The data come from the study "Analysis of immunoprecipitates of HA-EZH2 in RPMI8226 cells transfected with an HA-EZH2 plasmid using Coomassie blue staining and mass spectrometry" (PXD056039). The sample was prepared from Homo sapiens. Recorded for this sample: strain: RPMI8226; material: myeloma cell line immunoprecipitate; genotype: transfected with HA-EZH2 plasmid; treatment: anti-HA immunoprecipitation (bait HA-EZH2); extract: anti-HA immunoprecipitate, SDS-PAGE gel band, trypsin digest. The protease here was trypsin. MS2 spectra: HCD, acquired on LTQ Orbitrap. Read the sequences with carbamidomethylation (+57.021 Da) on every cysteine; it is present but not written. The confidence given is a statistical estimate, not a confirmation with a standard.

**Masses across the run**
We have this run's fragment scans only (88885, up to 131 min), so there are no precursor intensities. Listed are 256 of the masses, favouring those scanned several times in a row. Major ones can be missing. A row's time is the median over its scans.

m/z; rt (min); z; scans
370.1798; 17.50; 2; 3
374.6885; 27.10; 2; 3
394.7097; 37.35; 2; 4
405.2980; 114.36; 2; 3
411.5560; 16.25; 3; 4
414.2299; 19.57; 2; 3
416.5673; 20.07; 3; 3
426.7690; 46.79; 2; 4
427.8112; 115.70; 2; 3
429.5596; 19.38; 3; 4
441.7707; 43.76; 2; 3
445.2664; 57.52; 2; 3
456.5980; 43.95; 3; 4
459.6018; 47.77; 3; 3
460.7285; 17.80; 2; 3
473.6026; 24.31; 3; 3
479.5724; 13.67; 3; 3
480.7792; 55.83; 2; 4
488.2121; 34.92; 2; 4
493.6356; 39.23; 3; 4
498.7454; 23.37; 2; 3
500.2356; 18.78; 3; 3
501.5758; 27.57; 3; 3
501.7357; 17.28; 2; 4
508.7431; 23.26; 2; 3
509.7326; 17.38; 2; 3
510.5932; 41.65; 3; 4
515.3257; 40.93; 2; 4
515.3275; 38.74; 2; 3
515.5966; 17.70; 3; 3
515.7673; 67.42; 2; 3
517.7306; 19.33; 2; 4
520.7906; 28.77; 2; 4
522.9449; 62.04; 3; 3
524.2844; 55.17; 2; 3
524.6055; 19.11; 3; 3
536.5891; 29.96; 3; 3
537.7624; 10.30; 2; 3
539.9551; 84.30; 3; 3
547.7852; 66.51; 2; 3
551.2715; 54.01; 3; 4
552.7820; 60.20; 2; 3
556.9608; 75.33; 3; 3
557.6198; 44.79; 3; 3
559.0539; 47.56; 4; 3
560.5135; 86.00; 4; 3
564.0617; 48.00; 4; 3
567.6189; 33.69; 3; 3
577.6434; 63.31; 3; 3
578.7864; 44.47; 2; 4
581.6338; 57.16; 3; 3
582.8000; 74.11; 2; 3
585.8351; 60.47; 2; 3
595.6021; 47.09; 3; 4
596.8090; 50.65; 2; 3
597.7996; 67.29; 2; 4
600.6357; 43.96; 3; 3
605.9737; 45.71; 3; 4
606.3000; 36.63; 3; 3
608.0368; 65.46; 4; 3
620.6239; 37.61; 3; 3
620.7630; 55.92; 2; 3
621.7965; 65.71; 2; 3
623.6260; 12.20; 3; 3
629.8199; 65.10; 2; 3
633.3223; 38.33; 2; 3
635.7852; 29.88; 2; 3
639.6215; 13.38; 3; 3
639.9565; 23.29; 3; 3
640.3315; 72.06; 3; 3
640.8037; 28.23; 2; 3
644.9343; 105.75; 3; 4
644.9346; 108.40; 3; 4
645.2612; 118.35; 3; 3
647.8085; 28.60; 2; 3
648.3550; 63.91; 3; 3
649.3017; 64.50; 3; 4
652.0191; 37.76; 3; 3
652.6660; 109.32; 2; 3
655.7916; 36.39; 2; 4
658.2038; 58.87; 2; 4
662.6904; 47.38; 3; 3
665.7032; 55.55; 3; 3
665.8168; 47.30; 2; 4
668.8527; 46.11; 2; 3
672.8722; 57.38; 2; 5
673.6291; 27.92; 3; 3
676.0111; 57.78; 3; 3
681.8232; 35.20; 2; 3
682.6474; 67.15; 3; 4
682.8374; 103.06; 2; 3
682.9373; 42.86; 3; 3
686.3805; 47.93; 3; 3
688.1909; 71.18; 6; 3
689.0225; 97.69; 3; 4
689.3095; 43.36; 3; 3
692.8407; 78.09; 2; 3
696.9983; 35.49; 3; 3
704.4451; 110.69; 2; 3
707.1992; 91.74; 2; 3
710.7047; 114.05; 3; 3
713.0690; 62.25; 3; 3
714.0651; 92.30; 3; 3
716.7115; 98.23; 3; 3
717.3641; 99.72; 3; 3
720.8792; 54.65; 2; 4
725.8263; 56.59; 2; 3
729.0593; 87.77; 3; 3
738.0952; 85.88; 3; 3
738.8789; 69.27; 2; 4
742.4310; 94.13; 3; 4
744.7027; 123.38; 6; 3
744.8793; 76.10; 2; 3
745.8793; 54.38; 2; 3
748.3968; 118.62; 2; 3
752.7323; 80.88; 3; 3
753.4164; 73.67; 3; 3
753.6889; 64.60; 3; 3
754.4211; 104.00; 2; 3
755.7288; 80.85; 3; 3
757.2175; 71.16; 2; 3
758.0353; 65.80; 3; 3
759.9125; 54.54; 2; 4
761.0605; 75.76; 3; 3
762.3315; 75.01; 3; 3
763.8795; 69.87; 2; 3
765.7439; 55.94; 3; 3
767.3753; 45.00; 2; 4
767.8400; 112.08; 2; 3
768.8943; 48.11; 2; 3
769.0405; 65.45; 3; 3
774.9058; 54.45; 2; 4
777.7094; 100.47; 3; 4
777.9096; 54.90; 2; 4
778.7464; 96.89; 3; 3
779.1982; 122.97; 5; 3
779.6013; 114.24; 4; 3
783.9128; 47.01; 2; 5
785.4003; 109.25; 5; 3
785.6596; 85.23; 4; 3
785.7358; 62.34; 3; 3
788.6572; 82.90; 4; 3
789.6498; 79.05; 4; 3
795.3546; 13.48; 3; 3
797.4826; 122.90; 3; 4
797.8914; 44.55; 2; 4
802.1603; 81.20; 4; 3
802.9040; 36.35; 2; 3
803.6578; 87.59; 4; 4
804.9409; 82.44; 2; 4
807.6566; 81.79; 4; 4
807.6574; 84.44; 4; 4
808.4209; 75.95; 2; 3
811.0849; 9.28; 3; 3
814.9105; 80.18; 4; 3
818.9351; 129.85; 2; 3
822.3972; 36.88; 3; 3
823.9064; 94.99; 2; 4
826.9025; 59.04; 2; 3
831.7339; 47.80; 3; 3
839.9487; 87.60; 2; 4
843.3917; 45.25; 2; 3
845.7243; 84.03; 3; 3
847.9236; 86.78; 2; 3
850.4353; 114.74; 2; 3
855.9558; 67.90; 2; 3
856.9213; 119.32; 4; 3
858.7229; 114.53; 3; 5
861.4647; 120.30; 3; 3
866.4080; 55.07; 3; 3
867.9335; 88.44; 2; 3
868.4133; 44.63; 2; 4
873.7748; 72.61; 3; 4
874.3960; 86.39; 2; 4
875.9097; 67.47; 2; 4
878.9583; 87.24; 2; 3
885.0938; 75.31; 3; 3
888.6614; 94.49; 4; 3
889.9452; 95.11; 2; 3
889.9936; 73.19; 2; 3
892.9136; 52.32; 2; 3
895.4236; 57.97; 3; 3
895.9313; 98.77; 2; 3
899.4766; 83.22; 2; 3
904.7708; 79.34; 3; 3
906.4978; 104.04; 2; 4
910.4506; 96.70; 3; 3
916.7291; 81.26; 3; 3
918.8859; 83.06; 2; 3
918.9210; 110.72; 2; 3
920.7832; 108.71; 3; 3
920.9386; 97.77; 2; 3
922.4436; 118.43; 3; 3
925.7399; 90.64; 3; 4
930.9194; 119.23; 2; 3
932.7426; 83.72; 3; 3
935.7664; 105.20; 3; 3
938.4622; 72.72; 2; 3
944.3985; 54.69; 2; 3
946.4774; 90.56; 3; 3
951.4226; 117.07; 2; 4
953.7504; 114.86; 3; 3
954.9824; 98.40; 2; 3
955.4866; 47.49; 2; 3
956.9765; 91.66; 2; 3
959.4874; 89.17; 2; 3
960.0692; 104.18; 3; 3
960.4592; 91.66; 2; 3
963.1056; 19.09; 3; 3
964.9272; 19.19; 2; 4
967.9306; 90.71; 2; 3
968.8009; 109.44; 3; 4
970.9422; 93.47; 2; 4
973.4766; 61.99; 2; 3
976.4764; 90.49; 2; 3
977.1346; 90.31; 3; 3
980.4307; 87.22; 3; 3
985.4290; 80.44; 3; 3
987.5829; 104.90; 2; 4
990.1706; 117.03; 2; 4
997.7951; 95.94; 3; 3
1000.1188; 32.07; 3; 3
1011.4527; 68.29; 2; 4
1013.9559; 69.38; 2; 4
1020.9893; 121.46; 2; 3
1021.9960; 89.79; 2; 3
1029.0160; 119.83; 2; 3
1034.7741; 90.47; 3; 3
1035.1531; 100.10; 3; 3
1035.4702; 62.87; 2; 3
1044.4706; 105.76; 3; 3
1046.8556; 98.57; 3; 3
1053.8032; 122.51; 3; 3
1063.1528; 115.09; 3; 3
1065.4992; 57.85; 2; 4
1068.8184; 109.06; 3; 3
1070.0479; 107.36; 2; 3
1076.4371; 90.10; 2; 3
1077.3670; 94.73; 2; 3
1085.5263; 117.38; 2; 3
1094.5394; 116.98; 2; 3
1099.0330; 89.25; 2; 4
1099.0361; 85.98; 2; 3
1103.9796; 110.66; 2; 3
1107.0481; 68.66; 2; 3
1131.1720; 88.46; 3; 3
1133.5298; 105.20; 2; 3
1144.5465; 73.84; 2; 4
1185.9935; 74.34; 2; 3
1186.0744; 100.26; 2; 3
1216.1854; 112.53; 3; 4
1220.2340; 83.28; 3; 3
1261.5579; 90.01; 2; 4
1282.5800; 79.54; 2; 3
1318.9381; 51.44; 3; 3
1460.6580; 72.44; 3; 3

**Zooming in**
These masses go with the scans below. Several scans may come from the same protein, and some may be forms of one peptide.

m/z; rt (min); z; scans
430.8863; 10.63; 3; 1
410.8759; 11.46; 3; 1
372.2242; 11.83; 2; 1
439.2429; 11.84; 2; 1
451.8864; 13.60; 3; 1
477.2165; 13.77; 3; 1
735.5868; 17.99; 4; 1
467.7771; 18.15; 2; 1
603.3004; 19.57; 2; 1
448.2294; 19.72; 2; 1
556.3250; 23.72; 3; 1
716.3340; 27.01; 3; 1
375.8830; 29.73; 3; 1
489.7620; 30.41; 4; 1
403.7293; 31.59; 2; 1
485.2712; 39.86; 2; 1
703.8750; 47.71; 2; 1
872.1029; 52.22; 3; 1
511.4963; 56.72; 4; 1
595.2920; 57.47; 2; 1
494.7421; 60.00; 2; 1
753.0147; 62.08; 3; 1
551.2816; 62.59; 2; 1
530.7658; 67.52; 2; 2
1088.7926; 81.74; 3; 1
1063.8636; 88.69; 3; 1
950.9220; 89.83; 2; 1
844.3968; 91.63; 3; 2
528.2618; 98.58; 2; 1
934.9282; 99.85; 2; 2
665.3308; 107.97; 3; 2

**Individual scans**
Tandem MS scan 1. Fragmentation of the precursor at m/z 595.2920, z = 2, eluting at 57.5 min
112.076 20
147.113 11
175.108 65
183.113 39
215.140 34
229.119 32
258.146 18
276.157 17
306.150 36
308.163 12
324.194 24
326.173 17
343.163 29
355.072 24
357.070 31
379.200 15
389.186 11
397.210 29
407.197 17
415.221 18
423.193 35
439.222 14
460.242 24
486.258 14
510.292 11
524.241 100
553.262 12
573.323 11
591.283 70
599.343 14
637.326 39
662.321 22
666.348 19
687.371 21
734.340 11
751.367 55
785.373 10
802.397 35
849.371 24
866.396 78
Assignment: [Gln->pyro-Glu]-QVLDNLTM[Oxidation]EK (0.99)
What each peak is: 147.11 (y1+), 183.11 (a2+), 215.14 (internal LT), 229.12 (internal LD), 258.15 (y2-H2O+), 276.16 (y2+), 324.19 (b3+), 343.16 (internal LDN), 423.19 (y3+), 439.22 (b4+), 460.24 (y4-CH4SO+), 524.24 (y4+), 553.26 (b5+), 573.32 (y5-CH4SO+), 637.33 (y5+), 666.35 (b6+), 687.37 (y6-CH4SO+), 734.34 (y6-NH3+), 751.37 (y6+), 802.40 (y7-CH4SO+), 849.37 (y7-NH3+), 866.40 (y7+)

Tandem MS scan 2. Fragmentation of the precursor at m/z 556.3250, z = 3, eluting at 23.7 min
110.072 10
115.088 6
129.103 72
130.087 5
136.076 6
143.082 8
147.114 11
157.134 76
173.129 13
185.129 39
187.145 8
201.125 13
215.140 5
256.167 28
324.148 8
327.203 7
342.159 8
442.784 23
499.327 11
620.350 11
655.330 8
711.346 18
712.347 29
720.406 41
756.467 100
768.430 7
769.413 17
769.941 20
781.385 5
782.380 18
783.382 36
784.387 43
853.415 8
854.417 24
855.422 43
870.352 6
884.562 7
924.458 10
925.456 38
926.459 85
Assignment: KVSLGEGRPPVLTASR (0.60)
What each peak is: 620.35 (y12++), 720.41 (y14++), 769.94 (y15++)

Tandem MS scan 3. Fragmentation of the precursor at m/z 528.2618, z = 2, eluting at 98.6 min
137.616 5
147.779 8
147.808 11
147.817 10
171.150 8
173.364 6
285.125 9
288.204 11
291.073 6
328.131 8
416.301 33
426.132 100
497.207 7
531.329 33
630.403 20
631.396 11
Assignment: YM[Oxidation]DVVKER (0.70)
What each peak is: 426.13 (b3+), 531.33 (y4+), 630.40 (y5+)

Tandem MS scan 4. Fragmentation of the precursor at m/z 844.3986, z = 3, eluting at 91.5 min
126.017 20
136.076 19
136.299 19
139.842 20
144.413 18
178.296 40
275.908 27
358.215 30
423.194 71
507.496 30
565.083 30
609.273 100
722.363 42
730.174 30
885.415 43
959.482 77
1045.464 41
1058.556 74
Assignment: LPFLDSQTGVAQNNCYIWM[Oxidation]EK at M+1 (0.90)
What each peak is: 136.08 (Imm-Y), 358.22 (b3+), 423.19 (y3+), 609.27 (y4+), 722.36 (y5+), 885.42 (y6+), 959.48 (b9+), 1045.46 (y7+), 1058.56 (b10+)

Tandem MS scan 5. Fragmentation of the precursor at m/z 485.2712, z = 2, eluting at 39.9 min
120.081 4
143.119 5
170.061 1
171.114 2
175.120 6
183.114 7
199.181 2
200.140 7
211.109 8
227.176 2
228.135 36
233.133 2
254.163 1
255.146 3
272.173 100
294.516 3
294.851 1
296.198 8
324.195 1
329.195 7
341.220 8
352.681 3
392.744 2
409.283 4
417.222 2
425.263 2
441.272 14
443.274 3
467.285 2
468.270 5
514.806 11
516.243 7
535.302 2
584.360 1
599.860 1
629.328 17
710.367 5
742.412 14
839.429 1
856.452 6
Assignment: LNILEDPR (0.99)
What each peak is: 175.12 (y1+), 199.18 (internal IL-CO), 200.14 (a2+), 211.11 (b2-NH3+), 227.18 (internal IL), 228.14 (b2+), 254.16 (y2-H2O+), 255.15 (y2-NH3+), 272.17 (y2+), 324.20 (b3-NH3+), 341.22 (b3+), 516.24 (y4+), 629.33 (y5+), 742.41 (y6+), 839.43 (y7-NH3+), 856.45 (y7+)

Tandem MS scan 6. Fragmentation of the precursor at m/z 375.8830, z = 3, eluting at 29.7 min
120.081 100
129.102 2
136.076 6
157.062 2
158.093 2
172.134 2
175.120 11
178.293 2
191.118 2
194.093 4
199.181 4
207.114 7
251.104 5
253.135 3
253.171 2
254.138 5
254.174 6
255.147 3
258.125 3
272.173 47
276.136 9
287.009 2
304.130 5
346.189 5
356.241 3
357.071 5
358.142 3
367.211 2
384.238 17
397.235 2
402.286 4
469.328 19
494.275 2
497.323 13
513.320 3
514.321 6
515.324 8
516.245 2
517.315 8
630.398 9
Compared with scan 5, this peptide measures about 156.10 Da heavier. Recurring here: scan 5's y1+, y2+ and y4+. Shifted by that mass: that scan's b2+ to 384.24 (b3+ here), b3+ to 497.32 (b4+ here).
Assignment: RLNILEDPR (0.98)
What each peak is: 158.09 (y1-NH3+), 175.12 (y1+), 253.17 (b2-NH3+), 255.15 (y2-NH3+), 272.17 (y2+), 356.24 (a3+), 367.21 (b3-NH3+), 384.24 (b3+), 469.33 (a4+), 497.32 (b4+), 516.25 (y4+)

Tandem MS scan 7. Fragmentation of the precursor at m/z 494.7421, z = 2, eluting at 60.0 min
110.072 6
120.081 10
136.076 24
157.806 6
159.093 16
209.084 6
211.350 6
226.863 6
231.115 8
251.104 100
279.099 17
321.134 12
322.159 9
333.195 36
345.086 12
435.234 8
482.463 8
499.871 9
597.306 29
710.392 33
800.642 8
Assignment: DYITYWK (0.90)
What each peak is: 136.08 (Imm-Y), 159.09 (Imm-W), 251.10 (a2+), 279.10 (b2+), 333.20 (y2+), 597.31 (y4+), 710.39 (y5+)

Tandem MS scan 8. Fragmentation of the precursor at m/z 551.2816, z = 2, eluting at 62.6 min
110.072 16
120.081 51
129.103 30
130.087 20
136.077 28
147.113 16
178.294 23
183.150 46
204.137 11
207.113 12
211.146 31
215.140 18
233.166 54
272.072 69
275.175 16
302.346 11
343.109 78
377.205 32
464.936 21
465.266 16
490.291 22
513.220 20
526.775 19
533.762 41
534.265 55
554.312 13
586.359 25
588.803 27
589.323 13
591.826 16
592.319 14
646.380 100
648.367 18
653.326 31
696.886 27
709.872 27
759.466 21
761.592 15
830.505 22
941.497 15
Assignment: CQ[Ammonia-loss]ALGVITEK (0.90)
What each peak is: 129.10 (y1-H2O+), 130.09 (y1-NH3+), 147.11 (y1+), 272.07 (b2+), 343.11 (b3+), 377.21 (y3+), 490.29 (y4+), 513.22 (b5+), 646.38 (y6+), 759.47 (y7+), 830.51 (y8+)

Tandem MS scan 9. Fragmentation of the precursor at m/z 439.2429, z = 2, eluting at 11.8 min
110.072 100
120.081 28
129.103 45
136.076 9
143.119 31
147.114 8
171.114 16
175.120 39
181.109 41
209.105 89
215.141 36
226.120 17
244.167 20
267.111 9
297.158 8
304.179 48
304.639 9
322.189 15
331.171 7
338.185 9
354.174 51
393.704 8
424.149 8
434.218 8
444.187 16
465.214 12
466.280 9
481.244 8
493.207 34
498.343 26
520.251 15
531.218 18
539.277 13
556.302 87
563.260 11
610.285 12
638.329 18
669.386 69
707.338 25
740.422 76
Assignment: HALPFHR (0.98)
What each peak is: 110.07 (Imm-H), 120.08 (Imm-F), 175.12 (y1+), 181.11 (a2+), 209.11 (b2+), 304.18 (b3-H2O+), 322.19 (b3+), 539.28 (y4-NH3+), 556.30 (y4+), 669.39 (y5+), 740.42 (y6+)

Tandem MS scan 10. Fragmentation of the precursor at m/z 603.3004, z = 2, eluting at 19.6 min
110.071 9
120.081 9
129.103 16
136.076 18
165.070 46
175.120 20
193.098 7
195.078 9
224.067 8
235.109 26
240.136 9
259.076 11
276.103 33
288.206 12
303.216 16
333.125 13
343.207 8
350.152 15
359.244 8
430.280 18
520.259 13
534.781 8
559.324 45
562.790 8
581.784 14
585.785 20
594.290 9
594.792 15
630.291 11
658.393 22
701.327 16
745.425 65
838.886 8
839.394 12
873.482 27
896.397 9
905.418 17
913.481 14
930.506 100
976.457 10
Assignment: M[Oxidation]QGQSVEAALR (0.99)
What each peak is: 175.12 (y1+), 259.08 (b2-NH3+), 276.10 (b2+), 288.21 (y2+), 333.13 (b3+), 359.24 (y3+), 430.28 (y4+), 559.32 (y5+), 594.79 (prec-NH3++), 658.39 (y6+), 745.43 (y7+), 873.48 (y8+), 913.48 (y9-NH3+), 930.51 (y9+)

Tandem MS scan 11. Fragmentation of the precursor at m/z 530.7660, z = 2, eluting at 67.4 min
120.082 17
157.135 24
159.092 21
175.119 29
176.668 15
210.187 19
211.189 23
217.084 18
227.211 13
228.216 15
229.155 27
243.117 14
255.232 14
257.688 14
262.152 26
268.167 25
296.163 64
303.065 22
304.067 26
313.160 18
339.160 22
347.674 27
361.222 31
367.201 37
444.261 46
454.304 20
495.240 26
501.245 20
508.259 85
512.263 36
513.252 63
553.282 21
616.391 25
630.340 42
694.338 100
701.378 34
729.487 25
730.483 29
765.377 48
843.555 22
Assignment: [Gln->pyro-Glu]-QALAWM[Oxidation]VSR (0.99)
What each peak is: 159.09 (Imm-W), 175.12 (y1+), 262.15 (y2+), 268.17 (a3+), 296.16 (b3+), 339.16 (y5-NH3++), 347.67 (y5++), 361.22 (y3+), 367.20 (b4+), 444.26 (y4-CH4SO+), 508.26 (y4+), 553.28 (b5+), 630.34 (y5-CH4SO+), 694.34 (y5+), 701.38 (y6-CH4SO+), 765.38 (y6+)

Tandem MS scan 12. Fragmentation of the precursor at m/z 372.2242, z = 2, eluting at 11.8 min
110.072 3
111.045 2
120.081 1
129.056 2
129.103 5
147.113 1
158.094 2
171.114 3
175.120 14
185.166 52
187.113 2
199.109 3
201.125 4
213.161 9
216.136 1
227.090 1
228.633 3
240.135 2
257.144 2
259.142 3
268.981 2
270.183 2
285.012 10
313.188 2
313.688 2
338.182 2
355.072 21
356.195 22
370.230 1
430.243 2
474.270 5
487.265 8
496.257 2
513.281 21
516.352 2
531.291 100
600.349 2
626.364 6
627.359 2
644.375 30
Assignment: VLGTPTR (0.98)
What each peak is: 158.09 (y1-NH3+), 171.11 (internal LG), 175.12 (y1+), 185.17 (a2+), 199.11 (internal TP), 213.16 (b2+), 228.63 (y4-H2O++), 257.14 (y5-H2O++), 259.14 (y2-NH3+), 270.18 (b3+), 313.69 (y6-H2O++), 356.20 (y3-NH3+), 474.27 (y4+), 513.28 (y5-H2O+), 531.29 (y5+), 626.36 (y6-H2O+), 644.38 (y6+)

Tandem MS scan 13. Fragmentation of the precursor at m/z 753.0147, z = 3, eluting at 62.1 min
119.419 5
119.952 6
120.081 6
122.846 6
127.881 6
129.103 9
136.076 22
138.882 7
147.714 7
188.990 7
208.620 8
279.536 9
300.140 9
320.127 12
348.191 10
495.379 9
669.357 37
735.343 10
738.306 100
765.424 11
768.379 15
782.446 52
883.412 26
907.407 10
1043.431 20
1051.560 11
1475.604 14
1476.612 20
Assignment: KAPDGTVIPN[Deamidated]GYCDFCLGGSK (0.90)
What each peak is: 120.08 (Imm-F), 129.10 (y1-H2O+), 136.08 (Imm-Y), 348.19 (y4+), 669.36 (b7+), 738.31 (y13++), 765.42 (b8-NH3+), 768.38 (y7+), 782.45 (b8+), 883.41 (y8+), 1043.43 (y9+), 1051.56 (b11+), 1475.60 (y13+), 1476.61 (y13+ M+1)

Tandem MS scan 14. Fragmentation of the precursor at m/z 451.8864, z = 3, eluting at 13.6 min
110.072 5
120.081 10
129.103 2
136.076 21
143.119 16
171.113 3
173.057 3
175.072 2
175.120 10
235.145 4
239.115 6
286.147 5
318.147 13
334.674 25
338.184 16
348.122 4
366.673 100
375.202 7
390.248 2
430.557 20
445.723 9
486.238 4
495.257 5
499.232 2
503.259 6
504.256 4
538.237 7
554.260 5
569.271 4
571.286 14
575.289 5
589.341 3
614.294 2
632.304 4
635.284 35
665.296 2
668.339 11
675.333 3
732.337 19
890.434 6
Assignment: KVM[Oxidation]EAFEQAER (0.90)
What each peak is: 120.08 (Imm-F), 175.12 (y1+), 430.56 (prec-CH4SO+++), 486.24 (b4-H2O+), 503.26 (y4+), 504.26 (b4+), 575.29 (b5+), 614.29 (y5-H2O+), 632.30 (y5+)

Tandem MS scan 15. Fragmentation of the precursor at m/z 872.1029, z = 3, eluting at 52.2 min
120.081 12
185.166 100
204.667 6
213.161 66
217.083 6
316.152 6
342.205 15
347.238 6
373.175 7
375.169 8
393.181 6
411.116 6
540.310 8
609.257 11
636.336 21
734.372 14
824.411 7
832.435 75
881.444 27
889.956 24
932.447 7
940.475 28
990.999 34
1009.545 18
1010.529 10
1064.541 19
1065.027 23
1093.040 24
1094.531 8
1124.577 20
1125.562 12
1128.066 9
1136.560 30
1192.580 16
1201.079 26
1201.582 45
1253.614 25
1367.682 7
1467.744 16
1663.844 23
Assignment: VLENQM[Oxidation]FIIWNKMNHHGRSSR at M+1 (0.40); VLENQMFIIWNKM[Oxidation]NHHGRSSR at M+1 (0.15)
Positional isomers that this scan does not fully resolve.
What each peak is (top candidate): 120.08 (Imm-F), 185.17 (a2+), 213.16 (b2+), 342.21 (b3+), 1136.56 (y18++), 1192.58 (y10-NH3+), 1201.08 (y19++), 1201.58 (y19++ M+1), 1663.84 (b13+)

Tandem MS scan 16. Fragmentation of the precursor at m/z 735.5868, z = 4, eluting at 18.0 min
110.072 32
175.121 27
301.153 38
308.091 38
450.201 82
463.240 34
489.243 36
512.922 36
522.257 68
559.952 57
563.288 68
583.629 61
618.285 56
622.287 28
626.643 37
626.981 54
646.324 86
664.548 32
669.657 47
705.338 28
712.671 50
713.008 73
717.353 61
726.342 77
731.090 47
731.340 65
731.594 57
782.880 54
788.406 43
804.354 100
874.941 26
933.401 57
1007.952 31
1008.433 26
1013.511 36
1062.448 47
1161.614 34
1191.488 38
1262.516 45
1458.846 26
Assignment: NRPGLSYHYTHTHLAEEEGEENAER (0.90)
What each peak is: 110.07 (Imm-H), 175.12 (y1+), 463.24 (b8++), 489.24 (y4+), 522.26 (b13+++), 559.95 (b14+++), 583.63 (b15+++), 618.29 (y5+), 626.64 (b16+++), 626.98 (b16+++ M+1), 669.66 (b17+++), 705.34 (b12-H2O++), 712.67 (b18+++), 713.01 (b18+++ M+1), 731.09 (prec-H2O++++), 731.34 (prec-NH3++++), 731.59 (prec-NH3++++ M+1), 782.88 (b13++), 788.41 (b7+), 804.35 (y7+), 874.94 (b15++), 933.40 (y8+), 1007.95 (y17++), 1062.45 (y9+), 1191.49 (y10+), 1262.52 (y11+)

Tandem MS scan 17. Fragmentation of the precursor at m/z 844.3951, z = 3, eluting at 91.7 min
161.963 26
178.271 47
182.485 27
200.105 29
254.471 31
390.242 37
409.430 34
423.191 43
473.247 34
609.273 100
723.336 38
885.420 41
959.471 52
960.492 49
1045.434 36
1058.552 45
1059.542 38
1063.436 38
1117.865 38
Assignment: LPFLDSQTGVAQNNCYIWM[Oxidation]EK at M+1 (0.80)
What each peak is: 200.11 (internal AQ), 423.19 (y3+), 609.27 (y4+), 885.42 (y6+), 959.47 (b9+), 1045.43 (y7+), 1058.55 (b10+)

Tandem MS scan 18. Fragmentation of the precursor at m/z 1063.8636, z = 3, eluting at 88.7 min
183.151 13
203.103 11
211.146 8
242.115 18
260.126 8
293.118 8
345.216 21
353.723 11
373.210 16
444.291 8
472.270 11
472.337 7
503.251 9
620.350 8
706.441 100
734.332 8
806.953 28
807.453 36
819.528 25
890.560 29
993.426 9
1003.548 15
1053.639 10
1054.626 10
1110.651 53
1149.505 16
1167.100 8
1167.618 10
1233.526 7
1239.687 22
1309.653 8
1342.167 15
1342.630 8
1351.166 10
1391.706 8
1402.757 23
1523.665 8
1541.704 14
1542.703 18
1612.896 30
Assignment: TTGIVM[Oxidation]DSGDGFTHTVPIYEGNALPHATLR at M+3 (0.55)
What each peak is: 203.10 (b2+), 242.12 (b3-H2O+), 260.13 (b3+), 345.22 (a4+), 373.21 (b4+), 472.27 (b5+), 734.33 (b7+), 993.43 (b10+)

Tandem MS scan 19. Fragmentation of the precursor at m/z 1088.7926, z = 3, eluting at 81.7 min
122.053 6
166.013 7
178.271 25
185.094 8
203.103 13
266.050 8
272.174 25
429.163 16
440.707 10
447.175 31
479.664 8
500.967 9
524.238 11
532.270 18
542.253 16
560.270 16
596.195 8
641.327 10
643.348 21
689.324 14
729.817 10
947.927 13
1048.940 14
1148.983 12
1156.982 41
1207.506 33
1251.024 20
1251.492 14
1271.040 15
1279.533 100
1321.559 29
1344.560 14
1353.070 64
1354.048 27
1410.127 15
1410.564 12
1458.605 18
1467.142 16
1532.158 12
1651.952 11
Assignment: TTEDLFGSTSESDTSTFHGFDEDDLEEPR (0.99)
What each peak is: 185.09 (b2-H2O+), 203.10 (b2+), 272.17 (y2+), 429.16 (b4-H2O+), 447.18 (b4+), 542.25 (b5-H2O+), 560.27 (b5+), 643.35 (y5+), 689.32 (b6-H2O+), 729.82 (y12++), 947.93 (y16++), 1048.94 (y18++), 1156.98 (y20++), 1207.51 (y21++), 1251.02 (y22++), 1271.04 (y23-NH3++), 1279.53 (y23++), 1321.56 (y11+), 1344.56 (y24-NH3++), 1353.07 (y24++), 1458.61 (y12+), 1467.14 (y26++)

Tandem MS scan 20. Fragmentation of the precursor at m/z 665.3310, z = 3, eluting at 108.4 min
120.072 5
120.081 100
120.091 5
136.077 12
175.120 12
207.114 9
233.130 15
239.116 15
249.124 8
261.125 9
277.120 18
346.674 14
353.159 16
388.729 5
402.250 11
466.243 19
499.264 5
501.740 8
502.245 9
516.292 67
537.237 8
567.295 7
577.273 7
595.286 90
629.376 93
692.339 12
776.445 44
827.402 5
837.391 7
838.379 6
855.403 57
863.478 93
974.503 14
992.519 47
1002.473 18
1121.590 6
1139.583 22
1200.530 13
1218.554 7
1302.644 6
Assignment: THNLEPYFESFINNLR (0.99)
What each peak is: 120.08 (Imm-F), 136.08 (Imm-Y), 175.12 (y1+), 233.13 (internal PY-CO), 239.12 (b2+), 249.12 (internal FE-CO), 261.13 (internal PY), 277.12 (internal FE), 346.67 (b6++), 353.16 (b3+), 388.73 (y6++), 402.25 (y3+), 466.24 (b4+), 499.26 (y4-NH3+), 501.74 (b8++), 502.25 (b8++ M+1), 516.29 (y4+), 537.24 (internal EPYF), 567.30 (a5+), 577.27 (b5-H2O+), 595.29 (b5+), 629.38 (y5+), 692.34 (b6+), 776.45 (y6+), 837.39 (b7-H2O+), 838.38 (b7-NH3+), 855.40 (b7+), 863.48 (y7+), 974.50 (y8-H2O+), 992.52 (y8+), 1002.47 (b8+), 1139.58 (y9+), 1200.53 (b10-H2O+), 1218.55 (b10+), 1302.64 (y10+)

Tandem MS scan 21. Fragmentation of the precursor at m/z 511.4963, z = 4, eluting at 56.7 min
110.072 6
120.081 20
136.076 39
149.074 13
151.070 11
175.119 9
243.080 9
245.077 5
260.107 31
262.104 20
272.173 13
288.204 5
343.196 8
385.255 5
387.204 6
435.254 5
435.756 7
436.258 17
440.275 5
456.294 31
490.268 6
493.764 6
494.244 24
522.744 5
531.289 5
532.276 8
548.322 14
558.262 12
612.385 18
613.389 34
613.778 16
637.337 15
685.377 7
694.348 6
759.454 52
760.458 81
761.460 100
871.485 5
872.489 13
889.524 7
Assignment: KDVFFYQADDEHYIPR (0.99)
What each peak is: 110.07 (Imm-H), 120.08 (Imm-F), 136.08 (Imm-Y), 175.12 (y1+), 272.17 (y2+), 343.20 (b3+), 385.26 (y3+), 490.27 (b4+), 522.74 (y8++), 531.29 (y4-NH3+), 548.32 (y4+), 558.26 (y9++), 613.78 (y10-NH3++), 637.34 (b5+), 685.38 (y5+)

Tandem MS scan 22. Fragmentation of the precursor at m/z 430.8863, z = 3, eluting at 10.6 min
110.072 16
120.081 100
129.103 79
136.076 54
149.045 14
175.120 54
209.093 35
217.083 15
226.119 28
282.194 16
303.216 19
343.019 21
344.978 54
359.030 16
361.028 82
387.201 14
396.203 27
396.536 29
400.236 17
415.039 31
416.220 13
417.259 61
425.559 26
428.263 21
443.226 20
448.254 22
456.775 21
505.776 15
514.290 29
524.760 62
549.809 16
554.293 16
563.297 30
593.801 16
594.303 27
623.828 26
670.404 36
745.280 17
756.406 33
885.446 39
Assignment: NKYED[Dehydrated]EINKR (0.65); NKYEDE[Dehydrated]INKR (0.20)
Positional isomers that this scan does not fully resolve.
What each peak is (top candidate): 136.08 (Imm-Y), 175.12 (y1+), 226.12 (b2-NH3+), 303.22 (y2+), 400.24 (y3-NH3+), 417.26 (y3+), 443.23 (y7++), 524.76 (y8++), 756.41 (y6+), 885.45 (y7+)

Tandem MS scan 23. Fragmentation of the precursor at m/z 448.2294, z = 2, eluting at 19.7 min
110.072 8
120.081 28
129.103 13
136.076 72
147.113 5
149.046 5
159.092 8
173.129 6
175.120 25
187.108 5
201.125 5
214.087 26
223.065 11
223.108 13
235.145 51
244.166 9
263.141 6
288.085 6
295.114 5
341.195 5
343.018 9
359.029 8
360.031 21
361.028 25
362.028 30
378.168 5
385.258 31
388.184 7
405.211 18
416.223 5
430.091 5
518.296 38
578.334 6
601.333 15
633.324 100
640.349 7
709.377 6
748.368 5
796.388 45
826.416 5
Assignment: VYDITER (0.99)
What each peak is: 136.08 (Imm-Y), 175.12 (y1+), 235.15 (a2+), 263.14 (b2+), 378.17 (b3+), 388.18 (y3-NH3+), 405.21 (y3+), 518.30 (y4+), 633.32 (y5+), 796.39 (y6+)

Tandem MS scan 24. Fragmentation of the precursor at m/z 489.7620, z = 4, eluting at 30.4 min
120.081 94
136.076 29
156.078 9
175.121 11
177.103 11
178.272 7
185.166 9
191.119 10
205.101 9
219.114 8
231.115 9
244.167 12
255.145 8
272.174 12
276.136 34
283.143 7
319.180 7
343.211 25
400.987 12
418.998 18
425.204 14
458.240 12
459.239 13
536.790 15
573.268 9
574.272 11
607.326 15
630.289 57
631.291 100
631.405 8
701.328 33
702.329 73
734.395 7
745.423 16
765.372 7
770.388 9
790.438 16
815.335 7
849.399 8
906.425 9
Assignment: THRGPGLAPGQIYTYPAR at M+1 (0.90)
What each peak is: 136.08 (Imm-Y), 175.12 (y1+), 343.21 (y3+), 536.79 (b11++), 607.33 (y5+), 770.39 (y6+), 790.44 (b8+)

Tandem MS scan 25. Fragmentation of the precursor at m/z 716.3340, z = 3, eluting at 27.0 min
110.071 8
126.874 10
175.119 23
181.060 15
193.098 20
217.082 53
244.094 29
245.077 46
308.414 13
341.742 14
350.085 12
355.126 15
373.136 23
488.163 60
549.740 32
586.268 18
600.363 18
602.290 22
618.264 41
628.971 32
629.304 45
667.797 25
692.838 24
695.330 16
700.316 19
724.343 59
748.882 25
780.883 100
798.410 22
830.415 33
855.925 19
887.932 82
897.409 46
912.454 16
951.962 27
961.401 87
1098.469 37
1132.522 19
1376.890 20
Assignment: DEQDVLLVHHPDM[Oxidation]PENSR (0.99)
What each peak is: 110.07 (Imm-H), 175.12 (y1+), 217.08 (a2+), 244.09 (internal QD), 245.08 (b2+), 355.13 (b3-H2O+), 373.14 (b3+), 488.16 (b4+), 549.74 (y9++), 586.27 (y10-CH4SO++), 602.29 (y5+), 618.26 (y10++), 667.80 (y11++), 700.32 (b6+), 724.34 (y12++), 748.88 (y13-CH4SO++), 780.88 (y13++), 830.42 (y14++), 887.93 (y15++), 897.41 (y8-CH4SO+), 951.96 (y16++), 961.40 (y8+), 1098.47 (y9+)

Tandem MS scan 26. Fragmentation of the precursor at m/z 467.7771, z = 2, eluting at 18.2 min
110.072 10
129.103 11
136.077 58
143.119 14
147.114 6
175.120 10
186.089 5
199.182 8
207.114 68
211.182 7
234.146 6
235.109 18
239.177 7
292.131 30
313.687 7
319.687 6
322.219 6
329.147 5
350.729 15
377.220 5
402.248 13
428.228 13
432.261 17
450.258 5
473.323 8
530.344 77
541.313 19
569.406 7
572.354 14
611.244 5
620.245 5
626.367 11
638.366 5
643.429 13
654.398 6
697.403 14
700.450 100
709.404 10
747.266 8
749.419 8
Assignment: AYGIGGLRK (0.99)
What each peak is: 129.10 (y1-H2O+), 136.08 (Imm-Y), 147.11 (y1+), 207.11 (a2+), 235.11 (b2+), 292.13 (b3+), 322.22 (y6++), 350.73 (y7++), 432.26 (y8++), 473.32 (y4+), 530.34 (y5+), 643.43 (y6+), 700.45 (y7+)

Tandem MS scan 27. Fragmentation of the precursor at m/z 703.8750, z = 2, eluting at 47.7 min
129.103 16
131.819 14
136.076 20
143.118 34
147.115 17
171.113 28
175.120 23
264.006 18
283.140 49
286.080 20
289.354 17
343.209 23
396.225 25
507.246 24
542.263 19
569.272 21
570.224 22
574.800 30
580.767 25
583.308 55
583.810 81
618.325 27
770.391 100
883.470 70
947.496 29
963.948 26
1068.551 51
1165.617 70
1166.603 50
Assignment: GLAPGQIYTYPAR (0.50); GLAPGQLYTYPAR (0.50)
I/L variants: identical fragment masses.
What each peak is (top candidate): 136.08 (Imm-Y), 143.12 (a2+), 171.11 (b2+), 175.12 (y1+), 283.14 (internal PGQ), 343.21 (y3+), 396.23 (b5+), 583.31 (y10++), 770.39 (y6+), 883.47 (y7+), 1068.55 (y9+)

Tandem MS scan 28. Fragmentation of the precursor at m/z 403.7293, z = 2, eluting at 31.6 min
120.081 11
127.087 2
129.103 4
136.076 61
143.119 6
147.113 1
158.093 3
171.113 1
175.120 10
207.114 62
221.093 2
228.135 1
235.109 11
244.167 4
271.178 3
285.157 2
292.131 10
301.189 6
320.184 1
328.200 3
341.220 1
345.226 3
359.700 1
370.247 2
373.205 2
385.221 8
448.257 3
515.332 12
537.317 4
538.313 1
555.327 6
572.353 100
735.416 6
Relative to scan 26, the neutral mass is about 128.10 Da lighter. Shared peaks include scan 26's b2+ and b3+. Moved by the same mass: scan 26's y4+ to 345.23 (y3+ here), y6+ to 515.33 (y5+ here), y7+ to 572.35 (y6+ here).
Assignment: AYGIGGLR (0.99)
What each peak is: 136.08 (Imm-Y), 143.12 (internal GI-CO), 158.09 (y1-NH3+), 171.11 (internal GI), 175.12 (y1+), 207.11 (a2+), 221.09 (internal YG), 228.14 (internal GIG), 235.11 (b2+), 271.18 (y2-NH3+), 285.16 (internal GIGG), 292.13 (b3+), 328.20 (y3-NH3+), 341.22 (internal IGGL), 345.23 (y3+), 359.70 (y7-NH3++), 385.22 (y4-NH3+), 515.33 (y5+), 555.33 (y6-NH3+), 572.35 (y6+), 735.42 (y7+)

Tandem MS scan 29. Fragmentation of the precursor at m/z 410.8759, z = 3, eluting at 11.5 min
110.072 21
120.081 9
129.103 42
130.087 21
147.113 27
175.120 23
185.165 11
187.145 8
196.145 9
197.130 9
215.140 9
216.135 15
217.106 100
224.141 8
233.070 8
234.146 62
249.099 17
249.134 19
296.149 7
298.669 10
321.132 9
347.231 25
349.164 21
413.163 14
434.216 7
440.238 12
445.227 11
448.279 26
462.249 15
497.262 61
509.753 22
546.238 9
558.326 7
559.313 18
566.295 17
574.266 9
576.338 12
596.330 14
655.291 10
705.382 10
Assignment: none found

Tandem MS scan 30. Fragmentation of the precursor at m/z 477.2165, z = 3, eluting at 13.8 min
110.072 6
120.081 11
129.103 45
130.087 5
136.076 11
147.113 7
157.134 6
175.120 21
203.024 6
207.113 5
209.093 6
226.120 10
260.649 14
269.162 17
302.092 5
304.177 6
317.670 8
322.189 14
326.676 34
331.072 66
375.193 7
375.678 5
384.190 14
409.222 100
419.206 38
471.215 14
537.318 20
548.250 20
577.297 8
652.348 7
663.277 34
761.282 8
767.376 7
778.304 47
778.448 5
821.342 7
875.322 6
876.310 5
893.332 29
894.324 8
Assignment: RFDEDDDKSFR (0.99)
What each peak is: 120.08 (Imm-F), 175.12 (y1+), 260.65 (y4-NH3++), 269.16 (y4++), 304.18 (b2+), 317.67 (y5-H2O++), 322.19 (y2+), 326.68 (y5++), 375.68 (y6-NH3++), 384.19 (y6++), 409.22 (y3+), 419.21 (b3+), 471.22 (prec-H2O+++), 537.32 (y4+), 548.25 (b4+), 652.35 (y5+), 663.28 (b5+), 761.28 (b6-NH3+), 767.38 (y6+), 778.30 (b6+), 875.32 (b7-H2O+), 876.31 (b7-NH3+), 893.33 (b7+)

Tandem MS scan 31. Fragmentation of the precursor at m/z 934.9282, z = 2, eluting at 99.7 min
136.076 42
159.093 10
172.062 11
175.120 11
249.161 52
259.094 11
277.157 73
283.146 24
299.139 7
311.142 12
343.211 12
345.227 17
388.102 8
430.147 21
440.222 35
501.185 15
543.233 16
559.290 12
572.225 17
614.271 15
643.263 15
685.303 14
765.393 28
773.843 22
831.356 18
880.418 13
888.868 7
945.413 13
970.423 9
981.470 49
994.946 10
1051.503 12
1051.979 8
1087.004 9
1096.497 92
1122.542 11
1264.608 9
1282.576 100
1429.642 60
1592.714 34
Assignment: LYYFWDTDYQEGLR (0.99)
What each peak is: 136.08 (Imm-Y), 159.09 (Imm-W), 175.12 (y1+), 249.16 (a2+), 277.16 (b2+), 283.15 (internal YF-CO), 311.14 (internal YF), 345.23 (y3+), 440.22 (b3+), 765.39 (y6+), 880.42 (y7+), 981.47 (y8+), 1096.50 (y9+), 1282.58 (y10+), 1429.64 (y11+), 1592.71 (y12+)

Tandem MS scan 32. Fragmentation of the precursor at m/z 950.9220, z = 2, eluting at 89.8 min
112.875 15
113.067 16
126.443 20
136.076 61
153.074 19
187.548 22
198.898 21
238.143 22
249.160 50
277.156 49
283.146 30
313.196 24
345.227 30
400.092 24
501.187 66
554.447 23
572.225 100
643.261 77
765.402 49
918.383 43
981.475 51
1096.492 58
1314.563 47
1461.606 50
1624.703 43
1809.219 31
Against scan 31, the neutral mass is about 31.99 Da heavier. The peaks in common include scan 31's b2+, y3+, y6+, y8+ and y9+. Shifted by that mass: that scan's y10+ to 1314.56, y11+ to 1461.61, y12+ to 1624.70.
Assignment: LYYFW[Dioxidation]DTDYQEGLR (0.90)
What each peak is: 136.08 (Imm-Y), 249.16 (a2+), 277.16 (b2+), 345.23 (y3+), 765.40 (y6+), 981.48 (y8+), 1096.49 (y9+), 1314.56 (y10+), 1461.61 (y11+), 1624.70 (y12+)

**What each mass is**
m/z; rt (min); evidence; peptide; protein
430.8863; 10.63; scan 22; NKYED[Dehydrated]EINKR (site uncertain); KRT1 (or a close relative), a contaminant
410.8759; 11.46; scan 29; unknown; -
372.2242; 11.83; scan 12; VLGTPTR; GSK3B (or a close relative)
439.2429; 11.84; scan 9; HALPFHR; DPF1
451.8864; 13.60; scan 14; KVM[Oxidation]EAFEQAER; BCKDHA
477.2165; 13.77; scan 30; RFDEDDDKSFR; PPFIA1
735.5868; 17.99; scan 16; NRPGLSYHYTHTHLAEEEGEENAER; DPF1
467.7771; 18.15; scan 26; AYGIGGLRK; DPF1
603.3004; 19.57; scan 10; M[Oxidation]QGQSVEAALR; IKBKG
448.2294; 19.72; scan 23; VYDITER; RPAP2
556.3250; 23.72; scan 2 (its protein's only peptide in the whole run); KVSLGEGRPPVLTASR (uncertain); ARMC8, if the peptide is right (rests on one peptide)
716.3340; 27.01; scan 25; DEQDVLLVHHPDM[Oxidation]PENSR; ERAL1
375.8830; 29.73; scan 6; RLNILEDPR; DPF1
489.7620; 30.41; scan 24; THRGPGLAPGQIYTYPAR at M+1; DPF1
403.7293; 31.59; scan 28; AYGIGGLR; DPF1
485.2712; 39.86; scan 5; LNILEDPR; DPF1
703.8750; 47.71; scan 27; GLAPGQIYTYPAR (I or L uncertain); DPF1 (or a close relative)
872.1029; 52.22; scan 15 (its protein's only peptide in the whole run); VLENQM[Oxidation]FIIWNKMNHHGRSSR at M+1 (only a guess); TEX46, if the peptide is right (rests on one peptide)
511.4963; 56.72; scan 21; KDVFFYQADDEHYIPR; TUBG1 (or a close relative)
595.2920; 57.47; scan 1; [Gln->pyro-Glu]-QVLDNLTM[Oxidation]EK; KRT9 (or a close relative), a contaminant
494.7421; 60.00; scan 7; DYITYWK; JMJD4
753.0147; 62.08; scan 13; KAPDGTVIPN[Deamidated]GYCDFCLGGSK; DPF1
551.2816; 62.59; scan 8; CQ[Ammonia-loss]ALGVITEK; ERAL1
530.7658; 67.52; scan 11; [Gln->pyro-Glu]-QALAWM[Oxidation]VSR; HLTF
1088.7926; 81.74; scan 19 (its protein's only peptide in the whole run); TTEDLFGSTSESDTSTFHGFDEDDLEEPR; DPF3 (or a close relative) (rests on one peptide)
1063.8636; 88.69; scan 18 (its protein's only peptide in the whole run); TTGIVM[Oxidation]DSGDGFTHTVPIYEGNALPHATLR at M+3 (uncertain); POTEKP, if the peptide is right (rests on one peptide)
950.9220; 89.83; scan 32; LYYFW[Dioxidation]DTDYQEGLR; APOBEC3F
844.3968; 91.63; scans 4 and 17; LPFLDSQTGVAQNNCYIWM[Oxidation]EK at M+1; DPF1 (or a close relative)
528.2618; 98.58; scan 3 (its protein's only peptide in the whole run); YM[Oxidation]DVVKER (uncertain); DDX24, if the peptide is right (rests on one peptide)
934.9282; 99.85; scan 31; LYYFWDTDYQEGLR; APOBEC3F
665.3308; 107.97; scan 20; THNLEPYFESFINNLR; KRT1 (or a close relative), a contaminant

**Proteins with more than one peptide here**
- Scans 4, 5, 6, 9, 13, 16, 24, 26, 27 and 28: 10 peptides of Zinc finger protein neuro-d4 (DPF1, Q92782). These scans cover residues 38-76, 83-91, 173-181, 206-237 and 262-282 of its 387 residues. 2 of the peptides could also come from a close relative. Scan 17 may belong here too.
- Scans 8 and 25: 2 peptides of GTPase Era, mitochondrial (ERAL1, O75616). These scans cover residues 95-112 and 150-159 of its 437 residues.
- Scans 20 and 22: 2 peptides of Keratin, type II cytoskeletal 1 (KRT1, P04264), a common contaminant. These scans cover residues 224-239 and 268-277 of its 644 residues. 1 of the peptides could also come from a close relative.